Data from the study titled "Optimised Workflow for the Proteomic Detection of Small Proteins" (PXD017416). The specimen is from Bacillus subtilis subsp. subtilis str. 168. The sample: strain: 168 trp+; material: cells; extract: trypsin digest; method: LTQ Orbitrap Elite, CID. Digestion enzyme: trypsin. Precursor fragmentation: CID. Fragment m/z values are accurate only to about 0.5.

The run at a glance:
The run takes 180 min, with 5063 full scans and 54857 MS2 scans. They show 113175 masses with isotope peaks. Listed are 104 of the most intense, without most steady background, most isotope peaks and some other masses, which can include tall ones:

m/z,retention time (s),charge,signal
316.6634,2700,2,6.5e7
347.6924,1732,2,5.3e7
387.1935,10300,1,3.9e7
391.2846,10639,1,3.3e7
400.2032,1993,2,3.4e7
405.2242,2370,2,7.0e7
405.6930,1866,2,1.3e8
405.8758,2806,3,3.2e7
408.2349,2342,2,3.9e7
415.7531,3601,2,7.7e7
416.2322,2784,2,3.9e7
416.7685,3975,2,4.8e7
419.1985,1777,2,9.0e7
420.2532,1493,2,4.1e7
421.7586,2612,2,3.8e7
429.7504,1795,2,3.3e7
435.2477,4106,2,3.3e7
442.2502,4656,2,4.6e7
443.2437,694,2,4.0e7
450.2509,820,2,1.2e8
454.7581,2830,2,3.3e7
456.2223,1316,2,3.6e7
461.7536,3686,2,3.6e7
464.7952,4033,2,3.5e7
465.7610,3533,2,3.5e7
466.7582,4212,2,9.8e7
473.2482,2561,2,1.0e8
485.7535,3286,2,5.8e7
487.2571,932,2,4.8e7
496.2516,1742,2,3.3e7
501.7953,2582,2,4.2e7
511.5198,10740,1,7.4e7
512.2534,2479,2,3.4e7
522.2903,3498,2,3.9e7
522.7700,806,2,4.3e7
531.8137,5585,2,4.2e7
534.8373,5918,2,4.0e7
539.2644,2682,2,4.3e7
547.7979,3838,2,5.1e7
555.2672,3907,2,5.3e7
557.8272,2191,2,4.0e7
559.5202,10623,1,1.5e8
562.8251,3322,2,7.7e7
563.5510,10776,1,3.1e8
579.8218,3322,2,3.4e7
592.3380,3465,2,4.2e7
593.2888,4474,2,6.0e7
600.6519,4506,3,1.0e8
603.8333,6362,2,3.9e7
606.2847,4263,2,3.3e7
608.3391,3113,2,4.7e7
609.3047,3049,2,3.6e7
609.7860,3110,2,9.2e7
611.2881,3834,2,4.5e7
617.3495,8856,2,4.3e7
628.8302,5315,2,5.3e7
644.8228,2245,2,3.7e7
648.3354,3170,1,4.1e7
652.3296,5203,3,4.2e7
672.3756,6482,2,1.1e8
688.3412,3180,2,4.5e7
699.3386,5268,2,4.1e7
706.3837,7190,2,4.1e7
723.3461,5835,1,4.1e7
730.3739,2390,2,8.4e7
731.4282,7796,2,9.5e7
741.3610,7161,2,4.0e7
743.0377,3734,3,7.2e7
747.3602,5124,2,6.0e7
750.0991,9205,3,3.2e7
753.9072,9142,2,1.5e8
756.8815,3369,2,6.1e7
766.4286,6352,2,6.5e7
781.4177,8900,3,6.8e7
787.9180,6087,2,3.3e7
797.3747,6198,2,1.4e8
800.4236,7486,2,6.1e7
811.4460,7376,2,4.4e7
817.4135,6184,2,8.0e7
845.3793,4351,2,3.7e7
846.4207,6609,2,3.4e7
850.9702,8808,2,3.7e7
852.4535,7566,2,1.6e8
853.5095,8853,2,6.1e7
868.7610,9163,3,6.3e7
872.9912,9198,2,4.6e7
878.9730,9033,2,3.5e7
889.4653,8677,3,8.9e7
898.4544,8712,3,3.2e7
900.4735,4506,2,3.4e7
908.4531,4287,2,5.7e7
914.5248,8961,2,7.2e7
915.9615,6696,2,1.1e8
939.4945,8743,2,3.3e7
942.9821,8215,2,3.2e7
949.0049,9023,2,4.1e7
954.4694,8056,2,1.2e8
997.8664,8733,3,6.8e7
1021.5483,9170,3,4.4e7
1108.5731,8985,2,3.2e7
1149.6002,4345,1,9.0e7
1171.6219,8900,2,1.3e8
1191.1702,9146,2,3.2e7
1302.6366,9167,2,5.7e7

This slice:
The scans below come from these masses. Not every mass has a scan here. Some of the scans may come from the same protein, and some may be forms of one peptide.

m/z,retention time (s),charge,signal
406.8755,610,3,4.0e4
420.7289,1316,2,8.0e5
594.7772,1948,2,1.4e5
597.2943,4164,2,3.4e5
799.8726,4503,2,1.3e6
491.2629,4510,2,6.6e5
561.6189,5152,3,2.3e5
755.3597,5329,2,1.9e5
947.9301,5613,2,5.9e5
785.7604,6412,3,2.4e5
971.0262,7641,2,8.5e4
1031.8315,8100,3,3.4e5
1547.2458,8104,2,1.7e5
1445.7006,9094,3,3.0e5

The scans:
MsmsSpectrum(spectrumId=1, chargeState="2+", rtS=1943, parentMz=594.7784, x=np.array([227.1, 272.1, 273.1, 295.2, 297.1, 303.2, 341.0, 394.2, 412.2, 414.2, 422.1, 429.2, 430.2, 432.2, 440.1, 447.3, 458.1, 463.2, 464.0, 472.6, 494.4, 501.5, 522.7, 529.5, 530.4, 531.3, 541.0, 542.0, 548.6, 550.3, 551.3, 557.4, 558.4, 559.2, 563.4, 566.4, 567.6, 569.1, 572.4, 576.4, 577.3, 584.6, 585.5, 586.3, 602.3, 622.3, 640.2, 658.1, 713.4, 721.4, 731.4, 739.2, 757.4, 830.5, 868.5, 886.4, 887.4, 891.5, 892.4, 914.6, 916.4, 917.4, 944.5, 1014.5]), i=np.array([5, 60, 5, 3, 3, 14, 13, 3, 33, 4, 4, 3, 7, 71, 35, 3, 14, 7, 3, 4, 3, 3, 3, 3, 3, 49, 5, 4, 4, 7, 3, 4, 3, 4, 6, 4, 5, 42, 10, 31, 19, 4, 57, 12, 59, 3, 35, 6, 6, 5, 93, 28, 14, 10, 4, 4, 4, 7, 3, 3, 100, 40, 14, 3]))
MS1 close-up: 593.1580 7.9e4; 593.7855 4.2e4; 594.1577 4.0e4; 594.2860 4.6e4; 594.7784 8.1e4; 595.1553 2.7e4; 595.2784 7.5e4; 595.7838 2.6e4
Explained peaks: 303.2 = y2; 432.2 = y3; 531.3 = y4; 602.3 = y5; 731.4 = y6; 830.5 = y7; 944.5 = y9; 458.1 = b5; 757.4 = b8; 886.4 = b9; 1014.5 = b10; 414.2 = y3-H2O; 713.4 = y6-H2O; 227.1 = b2-H2O; 341.0 = b4-H2O; 640.2 = b7-H2O; 739.2 = b8-H2O; 430.2 = a5; 585.5 = parent-H2O++
Putative peptide: EN[Deamidated]GGVEAVEQR
Probability correct: 98%
From: Phosphoserine aminotransferase (serC, P80862)

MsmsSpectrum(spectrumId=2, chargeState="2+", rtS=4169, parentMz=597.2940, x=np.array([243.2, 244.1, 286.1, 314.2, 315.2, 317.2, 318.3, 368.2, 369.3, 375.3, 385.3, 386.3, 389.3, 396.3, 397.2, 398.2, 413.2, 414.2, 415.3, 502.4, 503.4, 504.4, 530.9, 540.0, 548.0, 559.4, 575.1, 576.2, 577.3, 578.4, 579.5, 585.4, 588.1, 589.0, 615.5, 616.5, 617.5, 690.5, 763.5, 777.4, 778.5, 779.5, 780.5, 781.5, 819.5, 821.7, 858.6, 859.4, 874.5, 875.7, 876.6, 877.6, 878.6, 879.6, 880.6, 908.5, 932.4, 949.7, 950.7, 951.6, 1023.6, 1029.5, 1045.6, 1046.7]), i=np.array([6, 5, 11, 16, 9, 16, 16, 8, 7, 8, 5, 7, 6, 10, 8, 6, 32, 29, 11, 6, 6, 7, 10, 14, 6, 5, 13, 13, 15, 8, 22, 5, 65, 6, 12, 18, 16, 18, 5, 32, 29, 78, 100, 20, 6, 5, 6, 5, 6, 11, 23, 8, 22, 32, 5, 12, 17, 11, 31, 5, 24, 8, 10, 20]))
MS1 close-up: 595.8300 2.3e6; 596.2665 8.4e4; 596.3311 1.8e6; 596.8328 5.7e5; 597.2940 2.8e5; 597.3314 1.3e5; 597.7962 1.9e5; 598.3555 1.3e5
Explained peaks: 375.3 = y3; 690.5 = y6; 777.4 = y7; 908.5 = y8; 1023.6 = y9; 548.0 = y10++; 286.1 = b3; 504.4 = b5; 819.5 = b8; 932.4 = b9; 585.4 = y5-H2O; 588.1 = parent-H2O++
Putative peptide: VADMSSDILSR
Probability correct: 99%
From: Phosphoserine aminotransferase (serC, P80862)

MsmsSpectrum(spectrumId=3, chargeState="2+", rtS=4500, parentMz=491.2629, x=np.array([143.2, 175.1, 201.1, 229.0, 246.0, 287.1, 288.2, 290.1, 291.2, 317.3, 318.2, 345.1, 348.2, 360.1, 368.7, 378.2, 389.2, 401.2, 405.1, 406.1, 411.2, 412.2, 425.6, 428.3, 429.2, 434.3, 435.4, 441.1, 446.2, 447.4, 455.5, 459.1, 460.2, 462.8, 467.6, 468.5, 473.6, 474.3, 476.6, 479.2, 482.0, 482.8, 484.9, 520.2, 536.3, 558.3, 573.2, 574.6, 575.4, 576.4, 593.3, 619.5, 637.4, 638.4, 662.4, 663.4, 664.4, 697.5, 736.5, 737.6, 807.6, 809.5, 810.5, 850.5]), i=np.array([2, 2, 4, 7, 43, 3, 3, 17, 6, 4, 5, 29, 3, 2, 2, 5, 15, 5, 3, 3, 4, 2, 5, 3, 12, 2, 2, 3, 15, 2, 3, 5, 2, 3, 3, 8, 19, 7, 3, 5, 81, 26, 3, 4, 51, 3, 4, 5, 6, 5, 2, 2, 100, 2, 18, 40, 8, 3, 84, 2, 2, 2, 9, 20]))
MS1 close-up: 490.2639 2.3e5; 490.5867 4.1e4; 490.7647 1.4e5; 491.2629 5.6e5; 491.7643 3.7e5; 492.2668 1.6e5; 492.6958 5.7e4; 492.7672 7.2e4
Explained peaks: 175.1 = y1; 288.2 = y2; 389.2 = y3; 536.3 = y4; 637.4 = y5; 736.5 = y6; 368.7 = y6++; 850.5 = y7; 246.0 = b2; 345.1 = b3; 446.2 = b4; 593.3 = b5; 229.0 = b2-NH3; 428.3 = b4-H2O; 429.2 = b4-NH3; 482.0 = parent-H2O++; 447.4 = b4 isotope; 638.4 = y5 isotope; 737.6 = y6 isotope
Putative peptide: MNVTFTLR
Probability correct: 99%
From: Phosphoserine aminotransferase (serC, P80862)

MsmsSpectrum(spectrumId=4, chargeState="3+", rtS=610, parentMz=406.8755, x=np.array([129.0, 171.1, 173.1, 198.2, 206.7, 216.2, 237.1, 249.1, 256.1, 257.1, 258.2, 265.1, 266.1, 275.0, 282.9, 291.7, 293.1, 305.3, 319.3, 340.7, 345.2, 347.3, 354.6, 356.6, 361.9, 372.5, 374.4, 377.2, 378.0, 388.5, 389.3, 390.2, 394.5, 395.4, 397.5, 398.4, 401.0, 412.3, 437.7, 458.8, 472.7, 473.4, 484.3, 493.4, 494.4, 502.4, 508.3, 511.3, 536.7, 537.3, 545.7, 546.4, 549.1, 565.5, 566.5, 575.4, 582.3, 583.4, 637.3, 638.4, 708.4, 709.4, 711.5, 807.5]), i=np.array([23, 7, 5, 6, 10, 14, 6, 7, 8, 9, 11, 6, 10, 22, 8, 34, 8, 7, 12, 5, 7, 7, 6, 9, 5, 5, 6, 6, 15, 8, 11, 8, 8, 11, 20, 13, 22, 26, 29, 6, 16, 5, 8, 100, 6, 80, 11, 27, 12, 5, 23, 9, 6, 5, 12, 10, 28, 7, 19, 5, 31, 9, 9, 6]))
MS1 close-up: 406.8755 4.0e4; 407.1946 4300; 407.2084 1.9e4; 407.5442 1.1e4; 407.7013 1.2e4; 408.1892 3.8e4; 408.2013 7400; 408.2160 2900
Explained peaks: 275.0 = y2; 412.3 = y3; 206.7 = y3++; 511.3 = y4; 256.1 = y4++; 582.3 = y5; 291.7 = y5++; 711.5 = y6; 437.7 = y7++; 502.4 = y8++; 566.5 = y9++; 216.2 = b2; 345.2 = b3; 173.1 = b3++; 508.3 = b4; 637.3 = b5; 319.3 = b5++; 708.4 = b6; 354.6 = b6++; 807.5 = b7; 472.7 = b8++; 536.7 = b9++; 258.2 = y2-NH3; 198.2 = b2-H2O; 395.4 = b7-H2O++; 493.4 = y4-H2O or y8-H2O++; 401.0 = parent-H2O+++; 583.4 = y5 isotope; 638.4 = b5 isotope; 709.4 = b6 isotope
Putative peptide: SKEYEAVHQK
Probability correct: 99%
From: Phosphoserine aminotransferase (serC, P80862)

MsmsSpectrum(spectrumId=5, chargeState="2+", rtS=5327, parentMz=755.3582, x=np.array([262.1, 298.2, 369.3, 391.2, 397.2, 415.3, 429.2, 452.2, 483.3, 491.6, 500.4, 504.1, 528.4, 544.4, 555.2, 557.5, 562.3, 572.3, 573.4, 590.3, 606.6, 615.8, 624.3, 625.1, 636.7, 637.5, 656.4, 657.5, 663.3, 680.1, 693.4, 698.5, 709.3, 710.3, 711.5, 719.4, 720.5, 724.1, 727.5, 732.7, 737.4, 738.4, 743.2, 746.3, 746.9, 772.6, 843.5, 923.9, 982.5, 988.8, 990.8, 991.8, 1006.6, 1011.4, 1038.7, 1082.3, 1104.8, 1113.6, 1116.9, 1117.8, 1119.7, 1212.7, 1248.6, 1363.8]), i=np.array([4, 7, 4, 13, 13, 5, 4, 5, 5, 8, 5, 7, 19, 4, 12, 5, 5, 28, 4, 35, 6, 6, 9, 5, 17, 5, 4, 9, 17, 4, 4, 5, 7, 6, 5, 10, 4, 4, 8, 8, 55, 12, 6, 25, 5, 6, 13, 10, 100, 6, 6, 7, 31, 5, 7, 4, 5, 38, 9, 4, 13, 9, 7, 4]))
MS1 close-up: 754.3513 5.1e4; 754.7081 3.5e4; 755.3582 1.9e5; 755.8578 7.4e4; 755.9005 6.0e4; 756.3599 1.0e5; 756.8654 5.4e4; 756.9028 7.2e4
Explained peaks: 397.2 = y3; 657.5 = y5; 772.6 = y6; 843.5 = y7; 1006.6 = y8; 1119.7 = y9; 698.5 = y11++; 262.1 = b2; 391.2 = b3; 1113.6 = b9; 1363.8 = b11; 746.3 = parent-H2O++
Putative peptide: NFEIYADMEHLK
Probability correct: 99%
From: CdaA regulatory protein CdaR (cdaR, O34659)

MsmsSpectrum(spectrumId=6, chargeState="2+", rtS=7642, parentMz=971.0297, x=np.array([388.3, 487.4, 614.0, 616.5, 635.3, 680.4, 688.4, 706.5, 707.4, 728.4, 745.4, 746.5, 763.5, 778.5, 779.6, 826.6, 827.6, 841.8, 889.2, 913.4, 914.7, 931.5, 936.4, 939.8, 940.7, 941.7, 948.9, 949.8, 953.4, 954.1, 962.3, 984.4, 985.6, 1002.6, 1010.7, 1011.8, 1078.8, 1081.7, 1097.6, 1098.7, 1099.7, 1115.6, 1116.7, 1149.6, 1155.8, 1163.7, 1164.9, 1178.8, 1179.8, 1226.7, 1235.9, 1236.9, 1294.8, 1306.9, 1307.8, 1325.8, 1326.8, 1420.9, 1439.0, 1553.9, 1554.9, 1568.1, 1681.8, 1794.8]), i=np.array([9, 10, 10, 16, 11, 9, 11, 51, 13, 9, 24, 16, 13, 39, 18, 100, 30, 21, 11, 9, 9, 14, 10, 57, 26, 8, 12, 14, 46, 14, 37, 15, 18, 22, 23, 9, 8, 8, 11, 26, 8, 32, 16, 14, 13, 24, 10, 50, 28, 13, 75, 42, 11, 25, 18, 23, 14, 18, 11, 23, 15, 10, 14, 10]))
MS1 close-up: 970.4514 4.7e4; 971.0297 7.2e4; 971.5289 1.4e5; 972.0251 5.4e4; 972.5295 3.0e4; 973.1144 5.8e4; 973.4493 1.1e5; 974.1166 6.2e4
Explained peaks: 388.3 = y3; 487.4 = y4; 616.5 = y5; 826.6 = y7; 939.8 = y8; 1010.7 = y9; 1081.7 = y10; 1178.8 = y11; 1235.9 = y12; 1306.9 = y13; 1420.9 = y14; 1568.1 = y15; 841.8 = y16++; 635.3 = b5; 706.5 = b6; 763.5 = b7; 931.5 = b9; 1002.6 = b10; 1115.6 = b11; 1325.8 = b13; 1553.9 = b15; 688.4 = b6-H2O; 745.4 = b7-H2O; 913.4 = b9-H2O; 985.6 = b10-NH3; 1097.6 = b11-H2O; 1098.7 = b11-NH3; 962.3 = parent-H2O++; 707.4 = b6 isotope; 827.6 = y7 isotope; 940.7 = y8 isotope; 1011.8 = y9 isotope; 1099.7 = b11-NH3 isotope; 1116.7 = b11 isotope; 1179.8 = y11 isotope; 1236.9 = y12 isotope; 1326.8 = b13 isotope; 1554.9 = b15 isotope
Putative peptide: [Carbamidomethyl]-TTNFNAGPAALPLEVLQK
Probability correct: 60%
Alternatives: none of these (40%)
From: Phosphoserine aminotransferase (serC, P80862), if the peptide is right

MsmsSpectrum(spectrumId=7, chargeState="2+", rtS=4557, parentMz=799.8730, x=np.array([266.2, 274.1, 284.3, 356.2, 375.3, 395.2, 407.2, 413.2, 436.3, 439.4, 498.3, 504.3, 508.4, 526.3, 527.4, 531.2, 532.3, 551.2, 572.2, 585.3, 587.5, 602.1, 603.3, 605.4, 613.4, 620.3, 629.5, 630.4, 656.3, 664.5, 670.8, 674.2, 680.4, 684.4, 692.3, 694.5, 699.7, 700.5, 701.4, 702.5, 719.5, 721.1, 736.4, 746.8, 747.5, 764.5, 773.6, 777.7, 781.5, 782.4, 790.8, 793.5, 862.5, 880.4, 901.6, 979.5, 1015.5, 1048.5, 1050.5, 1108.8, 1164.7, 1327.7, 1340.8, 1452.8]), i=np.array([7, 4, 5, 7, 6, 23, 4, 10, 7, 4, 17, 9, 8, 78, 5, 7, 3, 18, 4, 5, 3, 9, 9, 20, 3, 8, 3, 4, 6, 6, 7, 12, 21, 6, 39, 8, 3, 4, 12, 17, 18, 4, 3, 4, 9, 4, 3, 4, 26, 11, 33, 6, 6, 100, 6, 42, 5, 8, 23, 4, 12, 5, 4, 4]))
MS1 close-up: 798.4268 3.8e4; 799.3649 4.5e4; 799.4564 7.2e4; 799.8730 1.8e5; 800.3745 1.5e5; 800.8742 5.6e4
Explained peaks: 436.3 = y3; 551.2 = y4; 680.4 = y5; 793.5 = y6; 880.4 = y7; 979.5 = y8; 1050.5 = y9; 1164.7 = y10; 1327.7 = y11; 664.5 = y11++; 721.1 = y12++; 764.5 = y13++; 620.3 = b6; 719.5 = b7; 1048.5 = b10; 1452.8 = b13; 862.5 = y7-H2O; 531.2 = b5-H2O; 603.3 = b6-NH3; 701.4 = b7-H2O; 702.5 = b7-NH3; 901.6 = b9-H2O; 790.8 = parent-H2O++
Putative peptide: ASIYNAVSLEDC[Carbamidomethyl]EK
Probability correct: 99%
From: Phosphoserine aminotransferase (serC, P80862)

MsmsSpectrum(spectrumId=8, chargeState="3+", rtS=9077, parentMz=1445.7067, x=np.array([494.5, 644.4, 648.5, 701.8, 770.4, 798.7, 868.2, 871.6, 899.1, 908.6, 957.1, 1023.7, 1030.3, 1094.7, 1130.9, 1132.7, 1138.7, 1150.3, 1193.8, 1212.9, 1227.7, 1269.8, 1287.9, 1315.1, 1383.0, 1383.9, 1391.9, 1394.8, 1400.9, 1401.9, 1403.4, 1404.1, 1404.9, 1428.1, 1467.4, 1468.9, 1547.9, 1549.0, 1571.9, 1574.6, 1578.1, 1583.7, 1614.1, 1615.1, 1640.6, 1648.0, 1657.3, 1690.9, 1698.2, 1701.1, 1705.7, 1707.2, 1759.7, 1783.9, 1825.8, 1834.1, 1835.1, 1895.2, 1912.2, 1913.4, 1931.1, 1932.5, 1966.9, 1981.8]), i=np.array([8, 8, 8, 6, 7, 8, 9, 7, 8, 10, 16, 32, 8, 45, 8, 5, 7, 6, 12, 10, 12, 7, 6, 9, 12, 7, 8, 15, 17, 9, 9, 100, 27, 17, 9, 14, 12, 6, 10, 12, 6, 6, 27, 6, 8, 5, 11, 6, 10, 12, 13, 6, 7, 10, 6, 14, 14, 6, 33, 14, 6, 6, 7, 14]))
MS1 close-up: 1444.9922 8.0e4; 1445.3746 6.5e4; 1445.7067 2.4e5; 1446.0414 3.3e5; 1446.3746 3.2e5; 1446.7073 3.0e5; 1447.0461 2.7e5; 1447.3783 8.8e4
Explained peaks: 908.6 = y8; 1023.7 = y9; 1094.7 = y10; 1193.8 = y11; 1404.1 = y13; 1614.1 = y15; 1701.1 = y16; 1912.2 = y18; 1030.3 = y19++; 1394.8 = y25++; 770.4 = b7; 871.6 = b8; 1287.9 = b12; 644.4 = b12++; 1400.9 = b13; 1547.9 = b14; 1834.1 = b17; 1212.9 = b21++; 1571.9 = b28++; 1657.3 = b30++; 1895.2 = y18-NH3; 1269.8 = b12-H2O; 1648.0 = b30-H2O++; 1705.7 = b31-H2O++; 1401.9 = b13 isotope; 1404.9 = y13 isotope; 1549.0 = b14 isotope; 1615.1 = y15 isotope; 1835.1 = b17 isotope; 1913.4 = y18 isotope
Putative peptide: DGAYLHITSNNTIFGTQWQEFPNSPIPLVADMSSDILSR
Probability correct: 90%
From: Phosphoserine aminotransferase (serC, P80862)

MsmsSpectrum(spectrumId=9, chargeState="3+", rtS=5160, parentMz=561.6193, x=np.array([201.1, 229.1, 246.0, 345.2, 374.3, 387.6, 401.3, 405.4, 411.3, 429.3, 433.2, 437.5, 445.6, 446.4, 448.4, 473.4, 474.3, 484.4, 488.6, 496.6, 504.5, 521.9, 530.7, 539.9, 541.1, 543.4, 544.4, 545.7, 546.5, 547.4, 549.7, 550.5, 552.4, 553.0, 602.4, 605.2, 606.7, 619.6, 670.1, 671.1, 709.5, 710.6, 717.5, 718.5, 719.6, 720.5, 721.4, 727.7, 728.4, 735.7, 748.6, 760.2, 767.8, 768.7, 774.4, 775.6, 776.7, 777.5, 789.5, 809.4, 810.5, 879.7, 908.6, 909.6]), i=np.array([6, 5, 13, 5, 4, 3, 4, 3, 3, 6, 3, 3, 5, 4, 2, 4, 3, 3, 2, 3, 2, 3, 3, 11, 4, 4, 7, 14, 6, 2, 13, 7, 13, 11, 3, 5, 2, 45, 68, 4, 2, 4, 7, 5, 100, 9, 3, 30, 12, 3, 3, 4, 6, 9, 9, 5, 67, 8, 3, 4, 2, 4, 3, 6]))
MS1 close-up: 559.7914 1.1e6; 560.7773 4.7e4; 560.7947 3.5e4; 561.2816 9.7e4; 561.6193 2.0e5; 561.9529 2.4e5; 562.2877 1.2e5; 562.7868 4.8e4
Compared with scan 3, this peptide measures about 701.32 Da heavier. Recurring here: scan 3's b2 and b3. Shifted by that mass, divided by the ion's charge: scan 3's y6++ to 719.6 (y12++ here).
Explained peaks: 605.2 = y5; 545.7 = y9++; 619.6 = y10++; 670.1 = y11++; 719.6 = y12++; 776.7 = y13++; 246.0 = b2; 345.2 = b3; 539.9 = b9++; 768.7 = b13++
Putative peptide: MNVTFTLRDDELTK
Probability correct: 99%
From: Phosphoserine aminotransferase (serC, P80862)

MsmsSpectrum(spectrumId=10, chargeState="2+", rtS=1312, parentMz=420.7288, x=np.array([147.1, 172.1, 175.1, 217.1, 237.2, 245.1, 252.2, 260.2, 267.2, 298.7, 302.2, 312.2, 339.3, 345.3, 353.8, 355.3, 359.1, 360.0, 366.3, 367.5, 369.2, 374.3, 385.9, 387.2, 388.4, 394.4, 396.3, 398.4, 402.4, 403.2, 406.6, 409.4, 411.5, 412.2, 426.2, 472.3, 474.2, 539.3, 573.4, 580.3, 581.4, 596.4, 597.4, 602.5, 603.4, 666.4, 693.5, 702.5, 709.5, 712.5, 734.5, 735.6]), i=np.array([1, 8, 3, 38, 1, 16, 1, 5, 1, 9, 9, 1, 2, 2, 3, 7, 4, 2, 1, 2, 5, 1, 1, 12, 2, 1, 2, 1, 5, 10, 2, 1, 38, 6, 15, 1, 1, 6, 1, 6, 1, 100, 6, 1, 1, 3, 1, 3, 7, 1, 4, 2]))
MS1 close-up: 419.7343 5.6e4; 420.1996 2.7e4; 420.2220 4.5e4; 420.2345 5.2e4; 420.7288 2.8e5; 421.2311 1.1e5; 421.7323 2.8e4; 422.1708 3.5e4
Explained peaks: 175.1 = y1; 369.2 = y3; 426.2 = y4; 539.3 = y5; 596.4 = y6; 298.7 = y6++; 709.5 = y7; 355.3 = y7++; 245.1 = b2; 302.2 = b3; 666.4 = b7; 217.1 = a2; 387.2 = a4; 411.5 = parent-H2O++; 597.4 = y6 isotope
Putative peptide: MIGLGGHR
Probability correct: 99%
From: Phosphoserine aminotransferase (serC, P80862)

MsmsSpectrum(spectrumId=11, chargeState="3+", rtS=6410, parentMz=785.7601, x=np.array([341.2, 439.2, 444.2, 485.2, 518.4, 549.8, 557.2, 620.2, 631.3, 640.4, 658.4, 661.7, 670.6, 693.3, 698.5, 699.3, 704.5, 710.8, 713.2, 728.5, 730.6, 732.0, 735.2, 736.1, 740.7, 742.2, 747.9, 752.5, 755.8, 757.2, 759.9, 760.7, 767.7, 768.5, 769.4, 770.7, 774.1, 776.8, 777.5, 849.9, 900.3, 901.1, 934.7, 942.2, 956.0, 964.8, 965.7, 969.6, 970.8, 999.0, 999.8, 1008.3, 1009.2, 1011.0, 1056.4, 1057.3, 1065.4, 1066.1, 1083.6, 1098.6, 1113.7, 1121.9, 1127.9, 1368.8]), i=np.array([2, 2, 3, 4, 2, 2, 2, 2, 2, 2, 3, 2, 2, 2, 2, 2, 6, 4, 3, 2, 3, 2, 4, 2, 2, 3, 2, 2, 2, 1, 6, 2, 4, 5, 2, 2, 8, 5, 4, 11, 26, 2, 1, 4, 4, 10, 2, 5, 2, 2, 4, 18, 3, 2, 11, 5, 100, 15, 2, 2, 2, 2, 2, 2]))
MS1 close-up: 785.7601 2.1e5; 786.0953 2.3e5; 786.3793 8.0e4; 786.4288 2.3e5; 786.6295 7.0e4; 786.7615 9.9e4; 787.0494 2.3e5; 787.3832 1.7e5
Explained peaks: 670.6 = y11++; 735.2 = y12++; 849.9 = y14++; 900.3 = y15++; 964.8 = y16++; 1008.3 = y17++; 1065.4 = y18++; 1121.9 = y19++; 1056.4 = y18-H2O++
Putative peptide: LINSETTQEQLEPIIEEIKK
Probability correct: 99%
From: Heptaprenyl diphosphate synthase component 2 (hepT, P31114)

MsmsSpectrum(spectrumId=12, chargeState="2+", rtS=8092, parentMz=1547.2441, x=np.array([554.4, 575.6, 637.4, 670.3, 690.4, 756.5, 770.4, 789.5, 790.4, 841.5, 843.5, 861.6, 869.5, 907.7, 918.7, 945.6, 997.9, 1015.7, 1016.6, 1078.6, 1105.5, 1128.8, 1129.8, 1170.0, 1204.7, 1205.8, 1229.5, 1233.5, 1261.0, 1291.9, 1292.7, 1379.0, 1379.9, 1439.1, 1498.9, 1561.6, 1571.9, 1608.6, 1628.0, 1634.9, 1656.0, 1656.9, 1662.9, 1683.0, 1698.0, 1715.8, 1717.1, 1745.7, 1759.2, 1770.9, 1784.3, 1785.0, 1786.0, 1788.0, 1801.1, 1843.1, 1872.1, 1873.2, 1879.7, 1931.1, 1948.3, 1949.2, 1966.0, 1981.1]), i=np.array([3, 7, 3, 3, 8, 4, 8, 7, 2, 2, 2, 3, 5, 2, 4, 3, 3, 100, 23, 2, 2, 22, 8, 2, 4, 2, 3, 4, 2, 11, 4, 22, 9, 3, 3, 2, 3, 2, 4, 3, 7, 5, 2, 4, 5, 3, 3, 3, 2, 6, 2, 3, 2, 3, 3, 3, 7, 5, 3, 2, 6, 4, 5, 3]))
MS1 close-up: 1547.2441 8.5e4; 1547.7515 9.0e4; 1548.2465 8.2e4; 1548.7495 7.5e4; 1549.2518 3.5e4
Explained peaks: 575.6 = y5; 690.4 = y6; 789.5 = y7; 918.7 = y8; 1015.7 = y9; 1128.8 = y10; 1291.9 = y11; 1379.0 = y12; 1656.0 = y14; 1770.9 = y15; 1872.1 = y16; 1715.8 = b16; 1966.0 = b18; 1204.7 = b12-H2O; 1698.0 = b16-H2O; 1785.0 = b17-H2O; 790.4 = y7 isotope; 1016.6 = y9 isotope; 1129.8 = y10 isotope; 1292.7 = y11 isotope; 1379.9 = y12 isotope; 1656.9 = y14 isotope; 1873.2 = y16 isotope
Putative peptide: LFGNTSITATSETDNYSYIPEVDLTDVK
Probability correct: 90%
From: Phosphoserine aminotransferase (serC, P80862)

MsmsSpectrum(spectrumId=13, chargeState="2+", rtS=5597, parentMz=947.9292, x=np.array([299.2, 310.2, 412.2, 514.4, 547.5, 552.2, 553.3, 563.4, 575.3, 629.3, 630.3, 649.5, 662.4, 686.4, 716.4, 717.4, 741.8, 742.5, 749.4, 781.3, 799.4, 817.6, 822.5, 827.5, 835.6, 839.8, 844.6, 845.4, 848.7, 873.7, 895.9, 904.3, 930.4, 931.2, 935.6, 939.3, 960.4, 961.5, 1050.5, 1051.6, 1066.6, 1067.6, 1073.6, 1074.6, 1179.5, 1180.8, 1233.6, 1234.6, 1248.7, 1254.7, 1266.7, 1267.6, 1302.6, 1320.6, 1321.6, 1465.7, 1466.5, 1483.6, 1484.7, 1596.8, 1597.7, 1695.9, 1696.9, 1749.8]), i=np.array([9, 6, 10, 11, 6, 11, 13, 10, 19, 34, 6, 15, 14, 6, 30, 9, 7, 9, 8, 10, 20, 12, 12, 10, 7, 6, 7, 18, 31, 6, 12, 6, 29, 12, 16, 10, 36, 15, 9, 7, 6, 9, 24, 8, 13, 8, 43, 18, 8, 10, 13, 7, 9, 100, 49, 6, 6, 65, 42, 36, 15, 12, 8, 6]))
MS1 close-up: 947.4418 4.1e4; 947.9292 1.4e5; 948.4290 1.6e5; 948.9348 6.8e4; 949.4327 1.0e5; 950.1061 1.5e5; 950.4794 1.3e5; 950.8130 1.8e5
Explained peaks: 310.2 = y2; 514.4 = y4; 629.3 = y5; 716.4 = y6; 845.4 = y7; 960.4 = y8; 1073.6 = y9; 1233.6 = y10; 1320.6 = y11; 1483.6 = y12; 742.5 = y12++; 1596.8 = y13; 1695.9 = y14; 848.7 = y14++; 299.2 = b3; 412.2 = b4; 575.3 = b5; 662.4 = b6; 822.5 = b7; 935.6 = b8; 1050.5 = b9; 1179.5 = b10; 1266.7 = b11; 827.5 = y7-H2O; 1302.6 = y11-H2O; 1465.7 = y12-H2O; 1466.5 = y12-NH3; 1248.7 = b11-H2O; 547.5 = a5; 630.3 = y5 isotope; 717.4 = y6 isotope; 961.5 = y8 isotope; 1051.6 = b9 isotope; 1074.6 = y9 isotope; 1234.6 = y10 isotope; 1267.6 = b11 isotope; 1321.6 = y11 isotope; 1484.7 = y12 isotope; 1597.7 = y13 isotope; 1696.9 = y14 isotope
Putative peptide: AQVLYSC[Carbamidomethyl]IDESN[Deamidated]GFYK
Probability correct: 98%
From: Phosphoserine aminotransferase (serC, P80862)

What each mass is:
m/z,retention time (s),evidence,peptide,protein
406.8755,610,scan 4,SKEYEAVHQK,serC
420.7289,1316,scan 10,MIGLGGHR,serC
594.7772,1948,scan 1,EN[Deamidated]GGVEAVEQR,serC
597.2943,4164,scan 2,VADMSSDILSR,serC
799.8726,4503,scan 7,ASIYNAVSLEDC[Carbamidomethyl]EK,serC
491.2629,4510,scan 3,MNVTFTLR,serC
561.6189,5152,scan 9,MNVTFTLRDDELTK,serC
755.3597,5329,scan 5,NFEIYADMEHLK,cdaR
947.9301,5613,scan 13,AQVLYSC[Carbamidomethyl]IDESN[Deamidated]GFYK,serC
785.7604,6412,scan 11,LINSETTQEQLEPIIEEIKK,hepT
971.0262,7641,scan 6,[Carbamidomethyl]-TTNFNAGPAALPLEVLQK (uncertain),"serC, if the peptide is right"
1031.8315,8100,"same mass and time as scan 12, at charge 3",LFGNTSITATSETDNYSYIPEVDLTDVK,serC
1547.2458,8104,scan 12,LFGNTSITATSETDNYSYIPEVDLTDVK,serC
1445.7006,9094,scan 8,DGAYLHITSNNTIFGTQWQEFPNSPIPLVADMSSDILSR,serC

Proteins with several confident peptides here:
- Scans 1, 2, 3, 4, 7, 8, 9, 10, 12 and 13: 10 peptides of Phosphoserine aminotransferase (serC, P80862). These scans cover residues 43-52, 112-178, 254-264, 269-284, 295-308, 319-326 and 333-346 of its 359 residues. Scan 6 may belong here too.